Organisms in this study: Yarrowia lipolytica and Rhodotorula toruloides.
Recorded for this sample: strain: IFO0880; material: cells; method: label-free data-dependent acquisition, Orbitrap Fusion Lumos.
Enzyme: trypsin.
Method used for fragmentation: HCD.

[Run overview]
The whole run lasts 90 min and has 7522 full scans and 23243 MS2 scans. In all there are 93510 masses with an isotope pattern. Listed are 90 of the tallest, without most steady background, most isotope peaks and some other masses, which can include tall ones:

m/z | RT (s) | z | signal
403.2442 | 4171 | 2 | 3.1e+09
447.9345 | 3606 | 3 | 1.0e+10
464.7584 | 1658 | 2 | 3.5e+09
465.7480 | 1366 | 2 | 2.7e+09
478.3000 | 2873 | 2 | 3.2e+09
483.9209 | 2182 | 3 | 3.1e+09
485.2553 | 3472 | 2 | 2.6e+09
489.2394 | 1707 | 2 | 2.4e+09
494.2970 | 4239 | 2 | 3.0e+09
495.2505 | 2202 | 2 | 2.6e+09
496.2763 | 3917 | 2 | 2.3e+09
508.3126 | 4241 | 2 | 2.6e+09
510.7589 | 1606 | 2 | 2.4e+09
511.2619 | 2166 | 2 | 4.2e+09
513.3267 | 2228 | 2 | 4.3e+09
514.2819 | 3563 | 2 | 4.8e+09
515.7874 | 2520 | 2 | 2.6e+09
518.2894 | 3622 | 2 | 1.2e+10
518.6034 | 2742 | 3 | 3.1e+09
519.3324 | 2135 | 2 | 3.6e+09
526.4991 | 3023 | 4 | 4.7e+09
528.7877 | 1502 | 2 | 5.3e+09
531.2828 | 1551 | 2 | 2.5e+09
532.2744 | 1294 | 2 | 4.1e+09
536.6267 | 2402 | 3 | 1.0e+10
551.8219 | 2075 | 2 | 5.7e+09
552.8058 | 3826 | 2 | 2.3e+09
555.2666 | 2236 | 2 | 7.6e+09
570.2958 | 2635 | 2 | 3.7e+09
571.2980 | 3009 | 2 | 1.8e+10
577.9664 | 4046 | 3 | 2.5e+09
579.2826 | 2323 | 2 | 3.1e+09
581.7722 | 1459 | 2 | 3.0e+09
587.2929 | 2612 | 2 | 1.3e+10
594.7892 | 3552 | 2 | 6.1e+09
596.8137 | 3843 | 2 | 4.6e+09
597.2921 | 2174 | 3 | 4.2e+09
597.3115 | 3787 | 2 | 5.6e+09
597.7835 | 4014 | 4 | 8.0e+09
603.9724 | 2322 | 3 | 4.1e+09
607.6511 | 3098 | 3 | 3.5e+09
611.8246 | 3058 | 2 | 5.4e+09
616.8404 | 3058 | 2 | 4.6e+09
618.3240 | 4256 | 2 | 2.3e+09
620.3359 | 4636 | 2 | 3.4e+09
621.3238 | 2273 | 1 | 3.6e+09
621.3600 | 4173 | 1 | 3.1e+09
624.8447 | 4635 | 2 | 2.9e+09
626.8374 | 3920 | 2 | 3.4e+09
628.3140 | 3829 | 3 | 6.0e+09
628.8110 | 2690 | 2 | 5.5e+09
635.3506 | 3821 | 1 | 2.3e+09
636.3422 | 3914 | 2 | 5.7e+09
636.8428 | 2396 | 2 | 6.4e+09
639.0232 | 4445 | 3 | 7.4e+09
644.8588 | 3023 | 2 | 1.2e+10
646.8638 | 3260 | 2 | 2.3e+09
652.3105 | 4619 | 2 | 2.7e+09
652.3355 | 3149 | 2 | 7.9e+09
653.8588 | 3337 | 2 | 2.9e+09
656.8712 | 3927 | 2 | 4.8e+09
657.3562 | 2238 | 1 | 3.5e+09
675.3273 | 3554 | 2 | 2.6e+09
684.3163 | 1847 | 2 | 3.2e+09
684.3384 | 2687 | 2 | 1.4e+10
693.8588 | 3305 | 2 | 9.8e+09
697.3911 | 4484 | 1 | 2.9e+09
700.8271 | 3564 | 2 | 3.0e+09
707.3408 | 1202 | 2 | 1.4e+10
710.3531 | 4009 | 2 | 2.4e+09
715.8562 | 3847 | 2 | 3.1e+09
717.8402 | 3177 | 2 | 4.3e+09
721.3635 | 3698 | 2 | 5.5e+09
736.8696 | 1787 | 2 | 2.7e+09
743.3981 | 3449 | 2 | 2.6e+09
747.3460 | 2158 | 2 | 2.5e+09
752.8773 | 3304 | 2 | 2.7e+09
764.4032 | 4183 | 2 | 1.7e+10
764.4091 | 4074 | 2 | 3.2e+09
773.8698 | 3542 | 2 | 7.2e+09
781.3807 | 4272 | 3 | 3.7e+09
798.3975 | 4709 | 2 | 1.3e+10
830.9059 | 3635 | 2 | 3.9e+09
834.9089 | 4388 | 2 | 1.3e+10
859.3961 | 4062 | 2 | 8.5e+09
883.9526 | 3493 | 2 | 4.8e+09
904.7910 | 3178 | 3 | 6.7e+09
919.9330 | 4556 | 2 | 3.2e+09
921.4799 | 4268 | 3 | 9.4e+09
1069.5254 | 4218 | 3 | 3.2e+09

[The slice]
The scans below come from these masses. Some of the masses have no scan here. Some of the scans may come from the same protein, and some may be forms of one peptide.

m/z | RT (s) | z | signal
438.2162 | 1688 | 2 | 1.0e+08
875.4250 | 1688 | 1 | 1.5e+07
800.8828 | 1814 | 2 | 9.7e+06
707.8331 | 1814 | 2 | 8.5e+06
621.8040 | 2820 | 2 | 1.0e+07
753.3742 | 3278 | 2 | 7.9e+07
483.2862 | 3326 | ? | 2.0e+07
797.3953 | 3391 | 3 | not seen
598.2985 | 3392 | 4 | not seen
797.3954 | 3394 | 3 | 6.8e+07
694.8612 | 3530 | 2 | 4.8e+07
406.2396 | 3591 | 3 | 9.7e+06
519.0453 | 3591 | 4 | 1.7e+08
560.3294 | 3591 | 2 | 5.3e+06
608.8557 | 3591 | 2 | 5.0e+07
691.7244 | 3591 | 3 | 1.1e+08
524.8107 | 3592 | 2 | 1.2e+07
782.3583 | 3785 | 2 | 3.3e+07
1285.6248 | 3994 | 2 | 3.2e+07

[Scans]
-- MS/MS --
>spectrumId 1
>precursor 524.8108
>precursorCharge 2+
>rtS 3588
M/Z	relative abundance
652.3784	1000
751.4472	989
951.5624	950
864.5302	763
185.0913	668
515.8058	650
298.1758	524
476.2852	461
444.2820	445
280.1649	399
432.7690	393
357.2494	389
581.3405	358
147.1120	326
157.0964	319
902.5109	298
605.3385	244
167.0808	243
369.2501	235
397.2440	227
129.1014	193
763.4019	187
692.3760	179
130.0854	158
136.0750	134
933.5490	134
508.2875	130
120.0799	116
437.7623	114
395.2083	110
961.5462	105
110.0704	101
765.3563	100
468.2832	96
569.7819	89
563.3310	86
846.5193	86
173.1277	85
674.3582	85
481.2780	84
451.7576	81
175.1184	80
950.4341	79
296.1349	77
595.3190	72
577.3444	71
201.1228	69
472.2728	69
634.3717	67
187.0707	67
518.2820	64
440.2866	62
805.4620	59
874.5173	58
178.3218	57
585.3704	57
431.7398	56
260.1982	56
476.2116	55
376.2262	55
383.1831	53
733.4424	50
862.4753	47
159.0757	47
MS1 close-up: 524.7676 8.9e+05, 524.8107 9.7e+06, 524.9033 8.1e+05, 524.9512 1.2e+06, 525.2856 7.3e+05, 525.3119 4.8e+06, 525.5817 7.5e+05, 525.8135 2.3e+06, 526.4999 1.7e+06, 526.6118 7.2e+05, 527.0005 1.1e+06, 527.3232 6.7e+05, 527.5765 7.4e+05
Annotated peaks: 147.1120 = y(1)+, 260.1982 = y(2)+, 357.2494 = y(3)+, 444.2820 = y(4)+, 581.3405 = y(5)+, 652.3784 = y(6)+, 751.4472 = y(7)+, 376.2262 = y(7)++, 864.5302 = y(8)+, 432.7690 = y(8)++, 951.5624 = y(9)+, 476.2852 = y(9)++, 185.0913 = b(2)+, 298.1758 = b(3)+, 397.2440 = b(4)+, 468.2832 = b(5)+, 605.3385 = b(6)+, 692.3760 = b(7)+, 902.5109 = b(9)+, 451.7576 = b(9)++, 129.1014 = y(1)-H2O+, 130.0854 = y(1)-NH3+, 563.3310 = y(5)-H2O+, 634.3717 = y(6)-H2O+, 733.4424 = y(7)-H2O+, 846.5193 = y(8)-H2O+, 933.5490 = y(9)-H2O+, 167.0808 = b(2)-H2O+, 280.1649 = b(3)-H2O+, 674.3582 = b(7)-H2O+, 157.0964 = a(2)+, 369.2501 = a(4)+, 440.2866 = a(5)+, 577.3444 = a(6)+, 874.5173 = a(9)+, 515.8058 = precursor-H2O++, 173.1277 = SL-CO internal, 201.1228 = SL internal, 296.1349 = AHS internal, 110.0704 = immonium H
Best candidate: PSLVAHSPLK
Estimated probability: 0.99
Protein: 3-isopropylmalate dehydrogenase (FGENESH: predicted gene_5.120, A0A0K3CAD4)

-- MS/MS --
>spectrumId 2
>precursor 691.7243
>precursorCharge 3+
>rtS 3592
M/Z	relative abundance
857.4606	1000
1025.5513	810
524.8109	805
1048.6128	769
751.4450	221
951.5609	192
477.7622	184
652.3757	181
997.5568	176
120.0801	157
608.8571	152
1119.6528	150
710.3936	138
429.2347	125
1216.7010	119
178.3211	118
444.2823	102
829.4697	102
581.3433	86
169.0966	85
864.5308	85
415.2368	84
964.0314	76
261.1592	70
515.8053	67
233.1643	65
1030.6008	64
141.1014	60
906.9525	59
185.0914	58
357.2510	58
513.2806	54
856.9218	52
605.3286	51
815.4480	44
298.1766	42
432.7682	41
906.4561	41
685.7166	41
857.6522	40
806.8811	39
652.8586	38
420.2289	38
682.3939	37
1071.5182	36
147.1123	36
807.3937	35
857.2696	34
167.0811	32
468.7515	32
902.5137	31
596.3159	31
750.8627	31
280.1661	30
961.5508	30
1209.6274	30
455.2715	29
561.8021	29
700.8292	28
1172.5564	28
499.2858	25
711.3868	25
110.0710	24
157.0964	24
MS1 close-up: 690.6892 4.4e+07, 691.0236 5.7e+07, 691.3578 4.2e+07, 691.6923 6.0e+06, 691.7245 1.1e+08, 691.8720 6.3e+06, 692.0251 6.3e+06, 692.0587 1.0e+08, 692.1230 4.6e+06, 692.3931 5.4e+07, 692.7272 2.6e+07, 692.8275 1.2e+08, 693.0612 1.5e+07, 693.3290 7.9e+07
Compared with scan 1, the neutral mass is about 1024.54 Da heavier. The two peak together, so the shorter may have broken off the longer in the ion source. Shared peaks include that scan's y(3)+, y(4)+, y(5)+, y(6)+, y(7)+, y(8)+, y(8)++ and y(9)+. Shifted by that mass, divided by the ion's charge: scan 1's b(2)+ to 1209.6274 (b(12)+ here), b(9)++ to 964.0314 (b(19)++ here).
Annotated peaks: 147.1123 = y(1)+, 357.2510 = y(3)+, 444.2823 = y(4)+, 581.3433 = y(5)+, 652.3757 = y(6)+, 751.4450 = y(7)+, 864.5308 = y(8)+, 432.7682 = y(8)++, 951.5609 = y(9)+, 1048.6128 = y(10)+, 524.8109 = y(10)++, 1119.6528 = y(11)+, 1216.7010 = y(12)+, 608.8571 = y(12)++, 682.3939 = y(13)++, 455.2715 = b(4)+, 710.3936 = b(7)+, 857.4606 = b(8)+, 429.2347 = b(8)++, 477.7622 = b(9)++, 1025.5513 = b(10)+, 513.2806 = b(10)++, 561.8021 = b(11)++, 1209.6274 = b(12)+, 605.3286 = b(12)++, 815.4480 = b(16)++, 964.0314 = b(19)++, 1030.6008 = y(10)-H2O+, 515.8053 = y(10)-H2O++, 420.2289 = b(8)-H2O++, 468.7515 = b(9)-H2O++, 596.3159 = b(12)-H2O++, 652.8586 = b(13)-H2O++, 829.4697 = a(8)+, 997.5568 = a(10)+, 685.7166 = precursor-H2O+++, 141.1014 = PA-CO internal, 157.0964 = PS-CO internal, 167.0811 = PS-H2O internal, 169.0966 = PA internal, 185.0914 = PS internal, 280.1661 = PSL-H2O internal, 298.1766 = PSL internal, 110.0710 = immonium H, 120.0801 = immonium F
Best candidate: ANIRPASFPAPSLVAHSPLK
Estimated probability: 0.99
Protein: 3-isopropylmalate dehydrogenase (FGENESH: predicted gene_5.120, A0A0K3CAD4)

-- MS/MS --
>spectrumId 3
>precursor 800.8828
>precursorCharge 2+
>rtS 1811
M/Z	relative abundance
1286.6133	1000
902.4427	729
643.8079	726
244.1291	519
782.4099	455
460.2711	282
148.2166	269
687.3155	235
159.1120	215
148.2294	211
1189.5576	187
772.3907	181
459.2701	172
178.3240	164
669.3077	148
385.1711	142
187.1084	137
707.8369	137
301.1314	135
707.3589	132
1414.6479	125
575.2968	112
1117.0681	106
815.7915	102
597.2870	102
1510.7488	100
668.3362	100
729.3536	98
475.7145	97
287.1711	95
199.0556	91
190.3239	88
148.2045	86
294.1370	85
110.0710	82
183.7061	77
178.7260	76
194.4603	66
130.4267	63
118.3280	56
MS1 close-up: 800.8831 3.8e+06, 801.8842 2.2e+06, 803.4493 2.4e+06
Annotated peaks: 597.2870 = y(5)+, 668.3362 = y(6)+, 902.4427 = y(8)+, 1189.5576 = y(11)+, 1286.6133 = y(12)+, 643.8079 = y(12)++, 1414.6479 = y(14)+, 707.8369 = y(14)++, 187.1084 = b(2)+, 244.1291 = b(3)+, 159.1120 = a(2)+, 385.1711 = PSAE internal, 110.0710 = immonium H
Best candidate: SVGAPSAEPHASESFK
Estimated probability: 0.90
Protein: Cytochrome P450 (FGENESH: predicted gene_3.89, A0A0K3CAX2)

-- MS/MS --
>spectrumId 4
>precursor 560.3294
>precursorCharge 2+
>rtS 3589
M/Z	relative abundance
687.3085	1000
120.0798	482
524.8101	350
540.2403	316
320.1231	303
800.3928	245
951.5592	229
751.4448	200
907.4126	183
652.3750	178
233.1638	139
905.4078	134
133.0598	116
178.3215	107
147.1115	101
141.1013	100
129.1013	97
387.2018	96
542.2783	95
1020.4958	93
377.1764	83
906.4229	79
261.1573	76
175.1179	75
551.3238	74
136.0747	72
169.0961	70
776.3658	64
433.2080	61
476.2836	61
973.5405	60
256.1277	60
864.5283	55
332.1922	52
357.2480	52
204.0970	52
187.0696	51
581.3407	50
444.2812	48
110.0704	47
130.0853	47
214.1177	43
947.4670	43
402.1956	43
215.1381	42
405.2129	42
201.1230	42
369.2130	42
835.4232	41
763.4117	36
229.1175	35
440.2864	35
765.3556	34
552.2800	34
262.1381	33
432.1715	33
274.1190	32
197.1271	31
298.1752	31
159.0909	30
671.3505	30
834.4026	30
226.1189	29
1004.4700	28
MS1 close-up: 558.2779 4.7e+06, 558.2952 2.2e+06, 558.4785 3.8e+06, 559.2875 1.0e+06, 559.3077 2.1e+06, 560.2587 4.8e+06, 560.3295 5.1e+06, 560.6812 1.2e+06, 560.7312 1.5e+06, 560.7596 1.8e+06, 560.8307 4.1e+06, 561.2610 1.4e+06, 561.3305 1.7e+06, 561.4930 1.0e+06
Relative to scan 1, this peptide measures about 71.04 Da heavier. The two peak together, so the shorter may have broken off the longer in the ion source. Shared peaks include that scan's y(3)+, y(4)+, y(5)+, y(6)+, y(7)+, y(8)+, y(9)+ and y(9)++. Shifted by that mass: that scan's b(2)+ to 256.1277 (b(3)+ here), b(3)+ to 369.2130 (b(4)+ here), b(7)+ to 763.4117 (b(8)+ here), b(9)+ to 973.5405 (b(10)+ here).
Annotated peaks: 147.1115 = y(1)+, 357.2480 = y(3)+, 444.2812 = y(4)+, 581.3407 = y(5)+, 652.3750 = y(6)+, 751.4448 = y(7)+, 864.5283 = y(8)+, 951.5592 = y(9)+, 476.2836 = y(9)++, 524.8101 = y(10)++, 169.0961 = b(2)+, 256.1277 = b(3)+, 369.2130 = b(4)+, 763.4117 = b(8)+, 973.5405 = b(10)+, 129.1013 = y(1)-H2O+, 130.0853 = y(1)-NH3+, 141.1013 = a(2)+, 551.3238 = precursor-H2O++, 298.1752 = PSL internal, 110.0704 = immonium H
Best candidate: APSLVAHSPLK
Estimated probability: 0.99
Protein: 3-isopropylmalate dehydrogenase (FGENESH: predicted gene_5.120, A0A0K3CAD4)

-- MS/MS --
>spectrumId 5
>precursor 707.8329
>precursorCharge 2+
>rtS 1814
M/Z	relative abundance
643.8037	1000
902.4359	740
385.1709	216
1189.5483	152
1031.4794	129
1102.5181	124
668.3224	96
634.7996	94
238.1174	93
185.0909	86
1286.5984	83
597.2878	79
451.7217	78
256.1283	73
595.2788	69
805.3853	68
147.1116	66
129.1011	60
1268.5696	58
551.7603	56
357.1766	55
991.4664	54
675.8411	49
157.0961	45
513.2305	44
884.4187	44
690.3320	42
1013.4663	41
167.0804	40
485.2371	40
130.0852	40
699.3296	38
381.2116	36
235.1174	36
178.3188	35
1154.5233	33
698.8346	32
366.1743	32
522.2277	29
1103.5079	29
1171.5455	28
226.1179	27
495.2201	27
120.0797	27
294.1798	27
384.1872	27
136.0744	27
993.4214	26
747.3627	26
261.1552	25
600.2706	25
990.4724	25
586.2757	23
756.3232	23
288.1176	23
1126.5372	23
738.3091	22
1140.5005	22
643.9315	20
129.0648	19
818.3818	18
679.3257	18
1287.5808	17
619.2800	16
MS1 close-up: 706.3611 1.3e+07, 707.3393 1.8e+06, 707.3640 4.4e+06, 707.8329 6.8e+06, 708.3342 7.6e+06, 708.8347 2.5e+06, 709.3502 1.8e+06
Against scan 3, the neutral mass is about 186.10 Da lighter. The two peak together, so the shorter may have broken off the longer in the ion source. Recurring here: scan 3's y(5)+, y(6)+, y(8)+, y(11)+, y(12)+ and y(12)++.
Annotated peaks: 147.1116 = y(1)+, 294.1798 = y(2)+, 381.2116 = y(3)+, 597.2878 = y(5)+, 668.3224 = y(6)+, 805.3853 = y(7)+, 902.4359 = y(8)+, 451.7217 = y(8)++, 1031.4794 = y(9)+, 1102.5181 = y(10)+, 551.7603 = y(10)++, 1189.5483 = y(11)+, 595.2788 = y(11)++, 1286.5984 = y(12)+, 643.8037 = y(12)++, 679.3257 = y(13)++, 129.0648 = b(2)+, 226.1179 = b(3)+, 384.1872 = b(5)+, 513.2305 = b(6)+, 818.3818 = b(9)+, 1268.5696 = b(13)+, 129.1011 = y(1)-H2O+, 130.0852 = y(1)-NH3+, 884.4187 = y(8)-H2O+, 1013.4663 = y(9)-H2O+, 1171.5455 = y(11)-H2O+, 586.2757 = y(11)-H2O++, 634.7996 = y(12)-H2O++, 366.1743 = b(5)-H2O+, 495.2201 = b(6)-H2O+, 485.2371 = a(6)+, 698.8346 = precursor-H2O++, 699.3296 = precursor-NH3++, 157.0961 = PS-CO internal, 167.0804 = PS-H2O internal, 185.0909 = PS internal, 235.1174 = PH internal, 238.1174 = APS-H2O internal, 256.1283 = APS internal, 288.1176 = SAE internal, 385.1709 = PSAE internal, 522.2277 = PHASE internal, 619.2800 = PSAEPH internal, 120.0797 = immonium F
Best candidate: GAPSAEPHASESFK
Estimated probability: 0.99
Protein: Cytochrome P450 (FGENESH: predicted gene_3.89, A0A0K3CAX2)

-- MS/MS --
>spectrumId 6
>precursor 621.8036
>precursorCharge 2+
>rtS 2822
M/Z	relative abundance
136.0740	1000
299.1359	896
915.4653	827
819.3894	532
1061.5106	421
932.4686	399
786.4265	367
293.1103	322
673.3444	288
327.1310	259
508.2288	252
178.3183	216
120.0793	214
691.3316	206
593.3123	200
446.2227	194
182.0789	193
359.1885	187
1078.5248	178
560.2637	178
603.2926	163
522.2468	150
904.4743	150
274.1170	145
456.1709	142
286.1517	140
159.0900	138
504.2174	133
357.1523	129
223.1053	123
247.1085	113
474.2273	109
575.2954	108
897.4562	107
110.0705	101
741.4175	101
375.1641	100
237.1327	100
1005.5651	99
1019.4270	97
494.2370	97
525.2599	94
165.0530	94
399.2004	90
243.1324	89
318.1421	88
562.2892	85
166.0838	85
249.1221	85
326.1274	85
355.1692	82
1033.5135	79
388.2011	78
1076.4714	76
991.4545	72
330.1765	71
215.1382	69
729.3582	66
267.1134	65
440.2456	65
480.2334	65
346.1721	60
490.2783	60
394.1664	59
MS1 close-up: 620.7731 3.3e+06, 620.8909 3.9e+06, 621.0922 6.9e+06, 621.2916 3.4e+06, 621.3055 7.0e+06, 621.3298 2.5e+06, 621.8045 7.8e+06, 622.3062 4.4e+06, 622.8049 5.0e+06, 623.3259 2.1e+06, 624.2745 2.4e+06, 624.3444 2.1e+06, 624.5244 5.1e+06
Annotated peaks: 182.0789 = y(1)+, 562.2892 = b(4)+, 691.3316 = b(5)+, 346.1721 = b(5)++, 819.3894 = b(6)+, 932.4686 = b(7)+, 1061.5106 = b(8)+, 293.1103 = y(2)-H2O+, 904.4743 = a(7)+, 1033.5135 = a(8)+, 136.0740 = immonium Y
Best candidate: RLYEEQLEY
Estimated probability: 0.98
Protein: Cytochrome P450 (FGENESH: predicted gene_3.89, A0A0K3CAX2)

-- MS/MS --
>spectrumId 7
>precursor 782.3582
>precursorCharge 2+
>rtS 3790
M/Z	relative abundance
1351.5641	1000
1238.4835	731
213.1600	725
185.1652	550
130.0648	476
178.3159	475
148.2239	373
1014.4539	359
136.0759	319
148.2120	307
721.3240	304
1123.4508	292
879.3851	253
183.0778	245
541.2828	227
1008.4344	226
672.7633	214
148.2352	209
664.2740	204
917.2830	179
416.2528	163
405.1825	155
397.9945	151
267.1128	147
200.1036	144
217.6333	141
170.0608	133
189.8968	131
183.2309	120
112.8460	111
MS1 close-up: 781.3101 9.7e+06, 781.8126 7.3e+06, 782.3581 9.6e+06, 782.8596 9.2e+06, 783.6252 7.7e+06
Annotated peaks: 879.3851 = y(8)+, 1008.4344 = y(9)+, 1123.4508 = y(10)+, 1238.4835 = y(11)+, 1351.5641 = y(12)+, 213.1600 = b(2)+, 185.1652 = a(2)+
Best candidate: IVLDDESAGGC(nem)GFR
Estimated probability: 0.90
Protein: 3-isopropylmalate dehydrogenase (FGENESH: predicted gene_5.120, A0A0K3CAD4)

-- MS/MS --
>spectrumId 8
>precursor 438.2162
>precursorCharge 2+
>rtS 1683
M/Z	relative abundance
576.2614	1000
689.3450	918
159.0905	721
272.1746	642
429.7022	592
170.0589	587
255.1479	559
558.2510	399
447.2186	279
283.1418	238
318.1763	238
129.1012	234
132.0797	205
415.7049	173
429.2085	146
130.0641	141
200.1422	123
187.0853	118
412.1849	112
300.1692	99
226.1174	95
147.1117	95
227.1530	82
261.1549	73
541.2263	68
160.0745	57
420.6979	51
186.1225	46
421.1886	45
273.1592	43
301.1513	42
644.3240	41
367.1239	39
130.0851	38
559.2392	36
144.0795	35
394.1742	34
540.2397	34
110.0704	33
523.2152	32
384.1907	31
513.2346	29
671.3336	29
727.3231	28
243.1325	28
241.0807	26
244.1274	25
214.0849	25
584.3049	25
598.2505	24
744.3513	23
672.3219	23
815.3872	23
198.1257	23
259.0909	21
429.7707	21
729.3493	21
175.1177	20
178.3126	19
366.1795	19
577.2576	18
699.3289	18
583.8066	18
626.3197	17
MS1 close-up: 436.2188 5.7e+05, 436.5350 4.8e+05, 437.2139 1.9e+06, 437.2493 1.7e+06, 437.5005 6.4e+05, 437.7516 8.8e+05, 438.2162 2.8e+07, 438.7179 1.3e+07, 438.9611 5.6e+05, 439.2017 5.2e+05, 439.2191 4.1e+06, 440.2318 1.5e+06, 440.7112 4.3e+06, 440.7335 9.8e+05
Annotated peaks: 147.1117 = y(1)+, 261.1549 = y(2)+, 318.1763 = y(3)+, 447.2186 = y(4)+, 576.2614 = y(5)+, 689.3450 = y(6)+, 300.1692 = b(2)+, 429.2085 = b(3)+, 558.2510 = b(4)+, 129.1012 = y(1)-H2O+, 130.0851 = y(1)-NH3+, 244.1274 = y(2)-NH3+, 301.1513 = y(3)-NH3+, 559.2392 = y(5)-NH3+, 671.3336 = y(6)-H2O+, 672.3219 = y(6)-NH3+, 540.2397 = b(4)-H2O+, 272.1746 = a(2)+, 429.7022 = precursor-NH3++, 241.0807 = EE-H2O internal, 243.1325 = LE internal, 259.0909 = EE internal, 159.0905 = immonium W
Best candidate: WLEEGNK
Estimated probability: 0.99
Protein: Cytochrome P450 (FGENESH: predicted gene_3.89, A0A0K3CAX2)

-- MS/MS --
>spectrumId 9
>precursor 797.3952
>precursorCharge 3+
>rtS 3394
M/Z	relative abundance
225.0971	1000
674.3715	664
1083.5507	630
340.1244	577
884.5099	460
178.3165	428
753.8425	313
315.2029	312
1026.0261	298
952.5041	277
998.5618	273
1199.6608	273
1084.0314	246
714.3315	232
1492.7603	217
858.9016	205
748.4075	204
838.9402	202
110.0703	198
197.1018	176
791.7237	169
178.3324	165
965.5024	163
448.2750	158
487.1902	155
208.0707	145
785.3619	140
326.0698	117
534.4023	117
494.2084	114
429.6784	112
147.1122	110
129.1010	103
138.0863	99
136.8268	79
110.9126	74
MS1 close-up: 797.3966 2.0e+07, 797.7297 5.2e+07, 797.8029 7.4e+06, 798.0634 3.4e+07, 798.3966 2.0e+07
Annotated peaks: 147.1122 = y(1)+, 448.2750 = y(4)+, 674.3715 = y(6)+, 884.5099 = y(8)+, 998.5618 = y(9)+, 1492.7603 = y(13)+, 838.9402 = y(15)++, 952.5041 = y(18)++, 1026.0261 = y(19)++, 1083.5507 = y(20)++, 225.0971 = b(2)+, 340.1244 = b(3)+, 487.1902 = b(4)+, 714.3315 = b(7)+, 785.3619 = b(8)+, 753.8425 = b(14)++, 858.9016 = b(16)++, 129.1010 = y(1)-H2O+, 197.1018 = a(2)+, 791.7237 = precursor-NH3+++, 494.2084 = NHQN internal, 110.0703 = immonium H
Best candidate: SHDFGGIAIDNHQNPLPESTLK
Estimated probability: 0.99
Protein: 3-isopropylmalate dehydrogenase (FGENESH: predicted gene_5.120, A0A0K3CAD4)

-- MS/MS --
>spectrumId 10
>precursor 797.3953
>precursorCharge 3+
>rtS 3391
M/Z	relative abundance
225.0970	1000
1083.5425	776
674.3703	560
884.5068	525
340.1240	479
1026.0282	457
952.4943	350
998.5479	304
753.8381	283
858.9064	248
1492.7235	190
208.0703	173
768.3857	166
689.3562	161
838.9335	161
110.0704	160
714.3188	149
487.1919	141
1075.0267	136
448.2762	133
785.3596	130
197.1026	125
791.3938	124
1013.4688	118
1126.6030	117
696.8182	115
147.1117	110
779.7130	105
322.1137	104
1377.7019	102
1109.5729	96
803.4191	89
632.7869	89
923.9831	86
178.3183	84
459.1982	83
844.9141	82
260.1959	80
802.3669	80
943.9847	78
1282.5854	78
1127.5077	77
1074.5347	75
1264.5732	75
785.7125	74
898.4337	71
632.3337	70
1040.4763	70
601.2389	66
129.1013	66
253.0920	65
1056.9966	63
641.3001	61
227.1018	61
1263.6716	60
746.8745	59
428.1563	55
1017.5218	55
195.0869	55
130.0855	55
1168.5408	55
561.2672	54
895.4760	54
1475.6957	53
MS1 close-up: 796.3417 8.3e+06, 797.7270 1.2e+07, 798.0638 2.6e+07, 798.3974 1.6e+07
Same precursor as scan 9 and at about the same time. Shared peaks include that scan's y(4)+, y(6)+, y(8)+, y(9)+, y(15)++, y(18)++, y(19)++ and y(20)++.
Annotated peaks: 147.1117 = y(1)+, 260.1959 = y(2)+, 448.2762 = y(4)+, 674.3703 = y(6)+, 884.5068 = y(8)+, 998.5479 = y(9)+, 1126.6030 = y(10)+, 1263.6716 = y(11)+, 632.3337 = y(11)++, 1377.7019 = y(12)+, 689.3562 = y(12)++, 1492.7235 = y(13)+, 746.8745 = y(13)++, 803.4191 = y(14)++, 838.9335 = y(15)++, 895.4760 = y(16)++, 923.9831 = y(17)++, 952.4943 = y(18)++, 1026.0282 = y(19)++, 1083.5425 = y(20)++, 768.3857 = y(21)+++, 225.0970 = b(2)+, 340.1240 = b(3)+, 487.1919 = b(4)+, 601.2389 = b(6)+, 714.3188 = b(7)+, 785.3596 = b(8)+, 898.4337 = b(9)+, 1013.4688 = b(10)+, 1127.5077 = b(11)+, 1264.5732 = b(12)+, 632.7869 = b(12)++, 696.8182 = b(13)++, 753.8381 = b(14)++, 802.3669 = b(15)++, 858.9064 = b(16)++, 129.1013 = y(1)-H2O+, 130.0855 = y(1)-NH3+, 1109.5729 = y(10)-NH3+, 1475.6957 = y(13)-NH3+, 943.9847 = y(18)-NH3++, 1017.5218 = y(19)-NH3++, 1074.5347 = y(20)-H2O++, 1075.0267 = y(20)-NH3++, 322.1137 = b(3)-H2O+, 1056.9966 = b(20)-H2O++, 197.1026 = a(2)+, 459.1982 = a(4)+, 791.3938 = precursor-H2O+++, 227.1018 = PE internal, 253.0920 = HD internal, 110.0704 = immonium H
Best candidate: SHDFGGIAIDNHQNPLPESTLK
Estimated probability: 0.99
Protein: 3-isopropylmalate dehydrogenase (FGENESH: predicted gene_5.120, A0A0K3CAD4)

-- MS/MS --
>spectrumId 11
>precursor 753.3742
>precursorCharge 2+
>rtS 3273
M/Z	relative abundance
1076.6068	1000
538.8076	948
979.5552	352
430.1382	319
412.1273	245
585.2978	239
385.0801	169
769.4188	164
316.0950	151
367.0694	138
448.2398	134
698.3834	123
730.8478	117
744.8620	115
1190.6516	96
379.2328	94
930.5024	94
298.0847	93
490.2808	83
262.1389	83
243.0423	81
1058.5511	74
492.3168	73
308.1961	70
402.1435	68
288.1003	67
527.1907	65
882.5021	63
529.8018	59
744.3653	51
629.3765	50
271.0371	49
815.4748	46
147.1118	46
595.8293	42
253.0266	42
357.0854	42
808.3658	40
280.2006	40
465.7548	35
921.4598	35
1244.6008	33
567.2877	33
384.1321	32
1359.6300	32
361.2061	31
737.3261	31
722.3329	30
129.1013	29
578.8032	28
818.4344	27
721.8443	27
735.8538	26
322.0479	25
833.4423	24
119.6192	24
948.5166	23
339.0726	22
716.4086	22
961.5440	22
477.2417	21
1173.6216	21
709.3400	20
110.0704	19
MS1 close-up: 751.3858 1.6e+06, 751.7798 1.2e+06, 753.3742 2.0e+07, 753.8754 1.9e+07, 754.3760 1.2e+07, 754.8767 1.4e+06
Annotated peaks: 147.1118 = y(1)+, 262.1389 = y(2)+, 361.2061 = y(3)+, 448.2398 = y(4)+, 585.2978 = y(5)+, 698.3834 = y(6)+, 769.4188 = y(7)+, 882.5021 = y(8)+, 979.5552 = y(9)+, 490.2808 = y(9)++, 1076.6068 = y(10)+, 538.8076 = y(10)++, 1190.6516 = y(11)+, 595.8293 = y(11)++, 316.0950 = b(2)+, 430.1382 = b(3)+, 527.1907 = b(4)+, 737.3261 = b(6)+, 808.3658 = b(7)+, 1244.6008 = b(11)+, 1359.6300 = b(12)+, 129.1013 = y(1)-H2O+, 567.2877 = y(5)-H2O+, 961.5440 = y(9)-H2O+, 529.8018 = y(10)-H2O++, 1173.6216 = y(11)-NH3+, 298.0847 = b(2)-H2O+, 412.1273 = b(3)-H2O+, 288.1003 = a(2)+, 402.1435 = a(3)+, 744.3653 = precursor-H2O++, 744.8620 = precursor-NH3++, 308.1961 = PPL internal, 379.2328 = PPLA internal, 492.3168 = PPLAI internal, 629.3765 = PPLAIH internal, 110.0704 = immonium H
Best candidate: C(nem)SNPPLAIHSVDK
Estimated probability: 0.99
Protein: 3-isopropylmalate dehydrogenase (FGENESH: predicted gene_5.120, A0A0K3CAD4)

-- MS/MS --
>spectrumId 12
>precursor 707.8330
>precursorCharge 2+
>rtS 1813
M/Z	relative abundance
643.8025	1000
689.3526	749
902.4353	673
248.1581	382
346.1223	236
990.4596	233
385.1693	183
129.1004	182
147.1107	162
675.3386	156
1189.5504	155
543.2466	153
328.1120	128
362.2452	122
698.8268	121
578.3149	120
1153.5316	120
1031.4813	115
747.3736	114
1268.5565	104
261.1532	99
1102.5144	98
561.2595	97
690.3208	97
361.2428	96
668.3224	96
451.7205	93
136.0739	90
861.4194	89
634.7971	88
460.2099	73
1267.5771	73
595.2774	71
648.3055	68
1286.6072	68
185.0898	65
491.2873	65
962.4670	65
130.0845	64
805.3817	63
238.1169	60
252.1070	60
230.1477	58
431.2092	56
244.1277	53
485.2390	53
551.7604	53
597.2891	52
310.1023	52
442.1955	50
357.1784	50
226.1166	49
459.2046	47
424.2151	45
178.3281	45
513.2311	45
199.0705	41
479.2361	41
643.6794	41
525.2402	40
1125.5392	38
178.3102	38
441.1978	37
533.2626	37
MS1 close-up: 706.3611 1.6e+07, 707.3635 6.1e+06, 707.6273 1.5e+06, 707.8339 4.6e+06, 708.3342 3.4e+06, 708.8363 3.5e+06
Same precursor as scan 5 and at about the same time. Shared peaks include scan 5's y(8)++, y(9)+, y(10)+, y(10)++, y(11)+, y(11)++, y(12)+ and y(12)++.
Annotated peaks: 147.1107 = y(1)+, 597.2891 = y(5)+, 668.3224 = y(6)+, 805.3817 = y(7)+, 902.4353 = y(8)+, 451.7205 = y(8)++, 1031.4813 = y(9)+, 1102.5144 = y(10)+, 551.7604 = y(10)++, 1189.5504 = y(11)+, 595.2774 = y(11)++, 1286.6072 = y(12)+, 643.8025 = y(12)++, 226.1166 = b(3)+, 513.2311 = b(6)+, 1268.5565 = b(13)+, 129.1004 = y(1)-H2O+, 130.0845 = y(1)-NH3+, 543.2466 = y(10)-NH3++, 634.7971 = y(12)-H2O++, 698.8268 = precursor-H2O++, 185.0898 = PS internal, 385.1693 = PSAE internal
Best candidate: GAPSAEPHASESFK
Estimated probability: 0.99
Protein: Cytochrome P450 (FGENESH: predicted gene_3.89, A0A0K3CAX2)

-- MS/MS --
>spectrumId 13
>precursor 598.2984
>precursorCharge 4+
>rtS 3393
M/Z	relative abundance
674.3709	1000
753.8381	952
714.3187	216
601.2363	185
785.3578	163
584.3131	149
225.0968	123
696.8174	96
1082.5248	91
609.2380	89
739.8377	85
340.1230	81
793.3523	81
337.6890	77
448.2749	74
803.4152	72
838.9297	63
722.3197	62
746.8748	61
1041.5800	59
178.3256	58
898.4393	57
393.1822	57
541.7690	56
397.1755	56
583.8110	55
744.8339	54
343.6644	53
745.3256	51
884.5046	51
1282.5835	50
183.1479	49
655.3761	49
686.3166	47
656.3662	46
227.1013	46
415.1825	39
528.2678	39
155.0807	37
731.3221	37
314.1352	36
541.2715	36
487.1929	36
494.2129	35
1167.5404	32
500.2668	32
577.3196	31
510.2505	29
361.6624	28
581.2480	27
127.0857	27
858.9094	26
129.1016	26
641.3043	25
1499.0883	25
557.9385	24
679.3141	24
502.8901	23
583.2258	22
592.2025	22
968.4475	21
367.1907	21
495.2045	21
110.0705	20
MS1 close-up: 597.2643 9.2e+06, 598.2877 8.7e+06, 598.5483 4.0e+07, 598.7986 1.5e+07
Same neutral mass as scan 10, in a different charge state and at about the same time. Shared peaks include scan 10's b(14)++, b(16)++, y(4)+, y(6)+, y(8)+, y(13)++, y(14)++ and y(15)++.
Annotated peaks: 448.2749 = y(4)+, 577.3196 = y(5)+, 674.3709 = y(6)+, 337.6890 = y(6)++, 884.5046 = y(8)+, 746.8748 = y(13)++, 803.4152 = y(14)++, 838.9297 = y(15)++, 225.0968 = b(2)+, 340.1230 = b(3)+, 487.1929 = b(4)+, 601.2363 = b(6)+, 714.3187 = b(7)+, 785.3578 = b(8)+, 393.1822 = b(8)++, 898.4393 = b(9)+, 696.8174 = b(13)++, 753.8381 = b(14)++, 502.8901 = b(14)+++, 858.9094 = b(16)++, 129.1016 = y(1)-H2O+, 656.3662 = y(6)-H2O+, 583.2258 = b(6)-H2O+, 744.8339 = b(14)-H2O++, 745.3256 = b(14)-NH3++, 793.3523 = b(15)-H2O++, 227.1013 = PE internal, 314.1352 = PES internal, 415.1825 = PEST internal, 494.2129 = NHQN internal, 528.2678 = PESTL internal, 110.0705 = immonium H
Best candidate: SHDFGGIAIDNHQNPLPESTLK
Estimated probability: 0.99
Protein: 3-isopropylmalate dehydrogenase (FGENESH: predicted gene_5.120, A0A0K3CAD4)

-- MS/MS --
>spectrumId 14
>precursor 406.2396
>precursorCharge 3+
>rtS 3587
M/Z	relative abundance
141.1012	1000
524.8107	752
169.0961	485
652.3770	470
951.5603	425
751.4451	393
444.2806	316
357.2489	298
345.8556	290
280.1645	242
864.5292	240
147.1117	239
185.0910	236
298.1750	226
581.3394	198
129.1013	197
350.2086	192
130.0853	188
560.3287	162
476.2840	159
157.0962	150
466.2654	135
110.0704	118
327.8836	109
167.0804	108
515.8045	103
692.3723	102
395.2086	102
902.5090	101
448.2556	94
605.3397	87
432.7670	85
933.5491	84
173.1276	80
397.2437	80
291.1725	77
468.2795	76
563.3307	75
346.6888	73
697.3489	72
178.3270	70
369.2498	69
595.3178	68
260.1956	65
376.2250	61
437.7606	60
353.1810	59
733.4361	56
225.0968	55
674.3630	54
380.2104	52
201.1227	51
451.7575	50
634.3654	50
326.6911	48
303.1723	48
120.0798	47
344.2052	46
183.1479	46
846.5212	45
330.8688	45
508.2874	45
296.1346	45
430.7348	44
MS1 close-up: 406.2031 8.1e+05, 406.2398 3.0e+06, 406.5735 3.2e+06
Compared with scan 4, the neutral mass is about 97.05 Da heavier. The two peak together, so the shorter may have broken off the longer in the ion source. The peaks in common include scan 4's y(4)+, y(5)+, y(6)+, y(7)+, y(8)+, y(9)+, y(9)++ and y(10)++. Moved by the same mass: that scan's b(3)+ to 353.1810 (b(4)+ here), b(4)+ to 466.2654 (b(5)+ here).
Annotated peaks: 147.1117 = y(1)+, 260.1956 = y(2)+, 357.2489 = y(3)+, 444.2806 = y(4)+, 581.3394 = y(5)+, 291.1725 = y(5)++, 652.3770 = y(6)+, 326.6911 = y(6)++, 751.4451 = y(7)+, 376.2250 = y(7)++, 864.5292 = y(8)+, 432.7670 = y(8)++, 951.5603 = y(9)+, 476.2840 = y(9)++, 524.8107 = y(10)++, 350.2086 = y(10)+++, 560.3287 = y(11)++, 169.0961 = b(2)+, 353.1810 = b(4)+, 466.2654 = b(5)+, 430.7348 = b(9)++, 129.1013 = y(1)-H2O+, 130.0853 = y(1)-NH3+, 563.3307 = y(5)-H2O+, 634.3654 = y(6)-H2O+, 733.4361 = y(7)-H2O+, 846.5212 = y(8)-H2O+, 933.5491 = y(9)-H2O+, 515.8045 = y(10)-H2O++, 448.2556 = b(5)-H2O+, 141.1012 = a(2)+, 157.0962 = PS-CO internal, 167.0804 = PS-H2O internal, 173.1276 = SL-CO internal, 185.0910 = PS internal, 201.1227 = SL internal, 225.0968 = HS internal, 280.1645 = PSL-H2O internal, 296.1346 = AHS internal, 298.1750 = PSL internal, 397.2437 = PSLV internal, 468.2795 = PSLVA internal, 605.3397 = PSLVAH internal, 110.0704 = immonium H
Best candidate: PAPSLVAHSPLK
Estimated probability: 0.99
Protein: 3-isopropylmalate dehydrogenase (FGENESH: predicted gene_5.120, A0A0K3CAD4)

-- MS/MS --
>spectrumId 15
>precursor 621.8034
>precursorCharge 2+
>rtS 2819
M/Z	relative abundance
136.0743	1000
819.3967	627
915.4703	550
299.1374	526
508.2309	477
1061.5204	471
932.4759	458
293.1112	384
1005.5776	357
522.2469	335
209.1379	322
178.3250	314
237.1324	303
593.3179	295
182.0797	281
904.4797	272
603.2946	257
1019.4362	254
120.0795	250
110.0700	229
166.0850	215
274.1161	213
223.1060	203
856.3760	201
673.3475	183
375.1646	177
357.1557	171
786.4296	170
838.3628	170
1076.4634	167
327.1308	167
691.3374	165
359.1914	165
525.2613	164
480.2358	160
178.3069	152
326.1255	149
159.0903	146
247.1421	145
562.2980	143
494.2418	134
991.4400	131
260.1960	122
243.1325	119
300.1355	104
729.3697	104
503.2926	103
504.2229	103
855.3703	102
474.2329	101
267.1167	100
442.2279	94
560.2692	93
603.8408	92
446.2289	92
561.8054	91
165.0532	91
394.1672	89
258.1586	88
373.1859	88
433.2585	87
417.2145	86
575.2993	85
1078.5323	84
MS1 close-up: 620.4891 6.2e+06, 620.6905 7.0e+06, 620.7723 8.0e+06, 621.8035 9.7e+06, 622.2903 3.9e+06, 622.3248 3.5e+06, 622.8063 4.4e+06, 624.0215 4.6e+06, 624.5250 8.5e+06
The same precursor as scan 6 and at about the same time. Shared peaks include that scan's b(4)+, b(5)+, b(6)+, b(7)+, b(8)+ and y(1)+.
Annotated peaks: 182.0797 = y(1)+, 433.2585 = b(3)+, 562.2980 = b(4)+, 691.3374 = b(5)+, 819.3967 = b(6)+, 932.4759 = b(7)+, 1061.5204 = b(8)+, 293.1112 = y(2)-H2O+, 915.4703 = b(7)-NH3+, 904.4797 = a(7)+, 136.0743 = immonium Y
Best candidate: RLYEEQLEY
Estimated probability: 0.99
Protein: Cytochrome P450 (FGENESH: predicted gene_3.89, A0A0K3CAX2)

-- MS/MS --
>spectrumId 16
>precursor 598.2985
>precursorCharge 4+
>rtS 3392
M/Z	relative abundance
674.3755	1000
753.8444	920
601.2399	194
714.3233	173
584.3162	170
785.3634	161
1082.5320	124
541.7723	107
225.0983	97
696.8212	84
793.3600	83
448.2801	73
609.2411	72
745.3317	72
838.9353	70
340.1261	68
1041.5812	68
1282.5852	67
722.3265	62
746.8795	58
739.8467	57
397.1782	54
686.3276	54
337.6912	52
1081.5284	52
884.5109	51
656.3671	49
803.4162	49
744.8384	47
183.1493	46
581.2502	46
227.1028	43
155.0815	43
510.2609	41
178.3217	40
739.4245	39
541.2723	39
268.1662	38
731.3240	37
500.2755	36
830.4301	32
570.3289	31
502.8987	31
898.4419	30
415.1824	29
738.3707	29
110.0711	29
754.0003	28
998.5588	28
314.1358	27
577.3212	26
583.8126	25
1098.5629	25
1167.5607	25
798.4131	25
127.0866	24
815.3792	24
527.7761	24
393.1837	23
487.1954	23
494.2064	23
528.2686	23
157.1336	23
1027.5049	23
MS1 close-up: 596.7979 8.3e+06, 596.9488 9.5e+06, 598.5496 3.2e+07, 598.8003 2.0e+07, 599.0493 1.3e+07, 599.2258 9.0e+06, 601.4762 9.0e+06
Same precursor as scan 13 and at about the same time. Recurring here: scan 13's y(4)+, y(5)+, y(6)+, y(6)++, y(8)+, y(13)++, y(14)++ and y(15)++.
Annotated peaks: 448.2801 = y(4)+, 577.3212 = y(5)+, 674.3755 = y(6)+, 337.6912 = y(6)++, 884.5109 = y(8)+, 998.5588 = y(9)+, 746.8795 = y(13)++, 803.4162 = y(14)++, 838.9353 = y(15)++, 225.0983 = b(2)+, 340.1261 = b(3)+, 487.1954 = b(4)+, 601.2399 = b(6)+, 714.3233 = b(7)+, 785.3634 = b(8)+, 393.1837 = b(8)++, 898.4419 = b(9)+, 696.8212 = b(13)++, 753.8444 = b(14)++, 502.8987 = b(14)+++, 656.3671 = y(6)-H2O+, 738.3707 = y(13)-NH3++, 830.4301 = y(15)-NH3++, 744.8384 = b(14)-H2O++, 745.3317 = b(14)-NH3++, 793.3600 = b(15)-H2O++, 686.3276 = a(7)+, 227.1028 = PE internal, 314.1358 = PES internal, 415.1824 = PEST internal, 528.2686 = PESTL internal, 110.0711 = immonium H
Best candidate: SHDFGGIAIDNHQNPLPESTLK
Estimated probability: 0.99
Protein: 3-isopropylmalate dehydrogenase (FGENESH: predicted gene_5.120, A0A0K3CAD4)

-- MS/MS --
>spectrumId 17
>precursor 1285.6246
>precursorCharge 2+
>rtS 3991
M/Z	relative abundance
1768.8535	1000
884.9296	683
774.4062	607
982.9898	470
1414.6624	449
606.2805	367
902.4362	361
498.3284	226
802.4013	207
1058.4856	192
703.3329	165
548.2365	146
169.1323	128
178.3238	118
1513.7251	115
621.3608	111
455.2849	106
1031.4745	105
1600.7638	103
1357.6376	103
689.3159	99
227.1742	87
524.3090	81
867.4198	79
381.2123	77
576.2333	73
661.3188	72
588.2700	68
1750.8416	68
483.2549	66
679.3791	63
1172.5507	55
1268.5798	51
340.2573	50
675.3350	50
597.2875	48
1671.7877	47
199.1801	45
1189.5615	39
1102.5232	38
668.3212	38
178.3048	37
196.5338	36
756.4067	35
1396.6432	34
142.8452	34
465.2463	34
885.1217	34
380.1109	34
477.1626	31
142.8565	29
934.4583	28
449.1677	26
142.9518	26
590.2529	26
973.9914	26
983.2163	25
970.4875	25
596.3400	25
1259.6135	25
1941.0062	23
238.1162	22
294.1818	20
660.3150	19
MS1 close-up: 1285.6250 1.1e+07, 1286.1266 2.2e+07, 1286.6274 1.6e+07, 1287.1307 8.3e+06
Relative to scan 3, the neutral mass is about 969.48 Da heavier. The peaks in common include scan 3's y(5)+, y(6)+, y(8)+, y(11)+ and y(14)+.
Annotated peaks: 294.1818 = y(2)+, 381.2123 = y(3)+, 597.2875 = y(5)+, 668.3212 = y(6)+, 902.4362 = y(8)+, 1031.4745 = y(9)+, 1102.5232 = y(10)+, 1189.5615 = y(11)+, 1357.6376 = y(13)+, 1414.6624 = y(14)+, 1513.7251 = y(15)+, 1600.7638 = y(16)+, 1671.7877 = y(17)+, 1768.8535 = y(18)+, 884.9296 = y(18)++, 934.4583 = y(19)++, 982.9898 = y(20)++, 1058.4856 = y(21)++, 1172.5507 = y(23)++, 227.1742 = b(2)+, 340.2573 = b(3)+, 455.2849 = b(4)+, 606.2805 = b(5)+, 703.3329 = b(6)+, 802.4013 = b(7)+, 970.4875 = b(9)+, 1268.5798 = y(12)-H2O+, 1396.6432 = y(14)-H2O+, 1750.8416 = y(18)-H2O+, 973.9914 = y(20)-H2O++, 588.2700 = b(5)-H2O+, 199.1801 = a(2)+, 675.3350 = a(6)+, 774.4062 = a(7)+, 380.1109 = LDC(triox) internal, 477.1626 = LDC(triox)P internal, 483.2549 = PASVGA internal
Best candidate: IILDC(triox)PVPASVGAPSAEPHASESFK
Estimated probability: 0.90
Protein: Cytochrome P450 (FGENESH: predicted gene_3.89, A0A0K3CAX2)

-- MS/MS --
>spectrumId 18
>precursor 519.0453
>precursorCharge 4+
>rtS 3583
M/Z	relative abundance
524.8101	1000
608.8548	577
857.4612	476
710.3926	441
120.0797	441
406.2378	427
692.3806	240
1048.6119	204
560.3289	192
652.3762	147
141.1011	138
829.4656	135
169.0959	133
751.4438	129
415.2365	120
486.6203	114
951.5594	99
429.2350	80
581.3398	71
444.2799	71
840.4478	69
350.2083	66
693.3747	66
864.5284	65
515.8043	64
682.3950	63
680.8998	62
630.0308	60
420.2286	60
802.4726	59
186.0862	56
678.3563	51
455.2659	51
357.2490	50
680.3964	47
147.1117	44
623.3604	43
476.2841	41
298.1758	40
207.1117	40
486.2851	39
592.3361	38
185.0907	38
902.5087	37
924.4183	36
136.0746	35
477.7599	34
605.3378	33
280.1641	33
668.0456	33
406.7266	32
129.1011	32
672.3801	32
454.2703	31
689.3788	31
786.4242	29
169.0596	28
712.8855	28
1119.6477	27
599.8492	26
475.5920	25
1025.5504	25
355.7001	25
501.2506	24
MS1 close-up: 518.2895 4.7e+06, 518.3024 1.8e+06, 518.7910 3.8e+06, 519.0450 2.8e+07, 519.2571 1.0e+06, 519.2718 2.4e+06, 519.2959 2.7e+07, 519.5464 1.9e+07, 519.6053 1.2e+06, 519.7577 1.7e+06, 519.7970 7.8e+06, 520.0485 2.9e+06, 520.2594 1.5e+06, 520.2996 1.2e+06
The same neutral mass as scan 2, at another charge and at about the same time. Shared peaks include scan 2's y(7)+, y(8)+, y(9)+, y(10)+, y(10)++, y(11)+, y(12)++ and y(13)++.
Annotated peaks: 147.1117 = y(1)+, 357.2490 = y(3)+, 444.2799 = y(4)+, 581.3398 = y(5)+, 652.3762 = y(6)+, 751.4438 = y(7)+, 864.5284 = y(8)+, 951.5594 = y(9)+, 476.2841 = y(9)++, 1048.6119 = y(10)+, 524.8101 = y(10)++, 350.2083 = y(10)+++, 1119.6477 = y(11)+, 560.3289 = y(11)++, 608.8548 = y(12)++, 406.2378 = y(12)+++, 682.3950 = y(13)++, 592.3361 = y(17)+++, 630.0308 = y(18)+++, 668.0456 = y(19)+++, 186.0862 = b(2)+, 623.3604 = b(6)+, 710.3926 = b(7)+, 355.7001 = b(7)++, 857.4612 = b(8)+, 429.2350 = b(8)++, 477.7599 = b(9)++, 1025.5504 = b(10)+, 129.1011 = y(1)-H2O+, 515.8043 = y(10)-H2O++, 599.8492 = y(12)-H2O++, 169.0596 = b(2)-NH3+, 692.3806 = b(7)-H2O+, 420.2286 = b(8)-H2O++, 829.4656 = a(8)+, 141.1011 = PA-CO internal, 169.0959 = PA internal, 185.0907 = PS internal, 280.1641 = PSL-H2O internal, 298.1758 = PSL internal, 605.3378 = PSLVAH internal, 120.0797 = immonium F
Best candidate: ANIRPASFPAPSLVAHSPLK
Estimated probability: 0.99
Protein: 3-isopropylmalate dehydrogenase (FGENESH: predicted gene_5.120, A0A0K3CAD4)

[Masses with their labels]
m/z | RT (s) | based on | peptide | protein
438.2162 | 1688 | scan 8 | WLEEGNK | Cytochrome P450 (A0A0K3CAX2)
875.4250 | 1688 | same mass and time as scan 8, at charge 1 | WLEEGNK | Cytochrome P450 (A0A0K3CAX2)
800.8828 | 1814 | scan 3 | SVGAPSAEPHASESFK | Cytochrome P450 (A0A0K3CAX2)
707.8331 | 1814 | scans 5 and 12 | GAPSAEPHASESFK | Cytochrome P450 (A0A0K3CAX2)
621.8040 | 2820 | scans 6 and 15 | RLYEEQLEY | Cytochrome P450 (A0A0K3CAX2)
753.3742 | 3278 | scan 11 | C(nem)SNPPLAIHSVDK | 3-isopropylmalate dehydrogenase (A0A0K3CAD4)
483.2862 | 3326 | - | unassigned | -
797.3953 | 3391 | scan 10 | SHDFGGIAIDNHQNPLPESTLK | 3-isopropylmalate dehydrogenase (A0A0K3CAD4)
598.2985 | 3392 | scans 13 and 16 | SHDFGGIAIDNHQNPLPESTLK | 3-isopropylmalate dehydrogenase (A0A0K3CAD4)
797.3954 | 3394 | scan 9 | SHDFGGIAIDNHQNPLPESTLK | 3-isopropylmalate dehydrogenase (A0A0K3CAD4)
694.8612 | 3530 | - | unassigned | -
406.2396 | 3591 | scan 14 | PAPSLVAHSPLK | 3-isopropylmalate dehydrogenase (A0A0K3CAD4)
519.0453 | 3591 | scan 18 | ANIRPASFPAPSLVAHSPLK | 3-isopropylmalate dehydrogenase (A0A0K3CAD4)
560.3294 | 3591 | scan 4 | APSLVAHSPLK | 3-isopropylmalate dehydrogenase (A0A0K3CAD4)
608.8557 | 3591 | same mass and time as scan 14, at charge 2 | PAPSLVAHSPLK | 3-isopropylmalate dehydrogenase (A0A0K3CAD4)
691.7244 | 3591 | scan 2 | ANIRPASFPAPSLVAHSPLK | 3-isopropylmalate dehydrogenase (A0A0K3CAD4)
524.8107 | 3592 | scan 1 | PSLVAHSPLK | 3-isopropylmalate dehydrogenase (A0A0K3CAD4)
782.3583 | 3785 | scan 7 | IVLDDESAGGC(nem)GFR | 3-isopropylmalate dehydrogenase (A0A0K3CAD4)
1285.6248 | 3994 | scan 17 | IILDC(triox)PVPASVGAPSAEPHASESFK | Cytochrome P450 (A0A0K3CAX2)

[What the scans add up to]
- Scans 1, 2, 4, 7, 9, 10, 11, 13, 14, 16 and 18: 7 peptides of 3-isopropylmalate dehydrogenase (FGENESH: predicted gene_5.120, A0A0K3CAD4). These scans cover residues 40-61, 102-121, 184-196 and 337-350 of its 378 residues.
- Scans 3, 5, 6, 8, 12, 15 and 17: 5 peptides of Cytochrome P450 (FGENESH: predicted gene_3.89, A0A0K3CAX2). These scans cover residues 321-329, 372-396 and 438-444 of its 535 residues.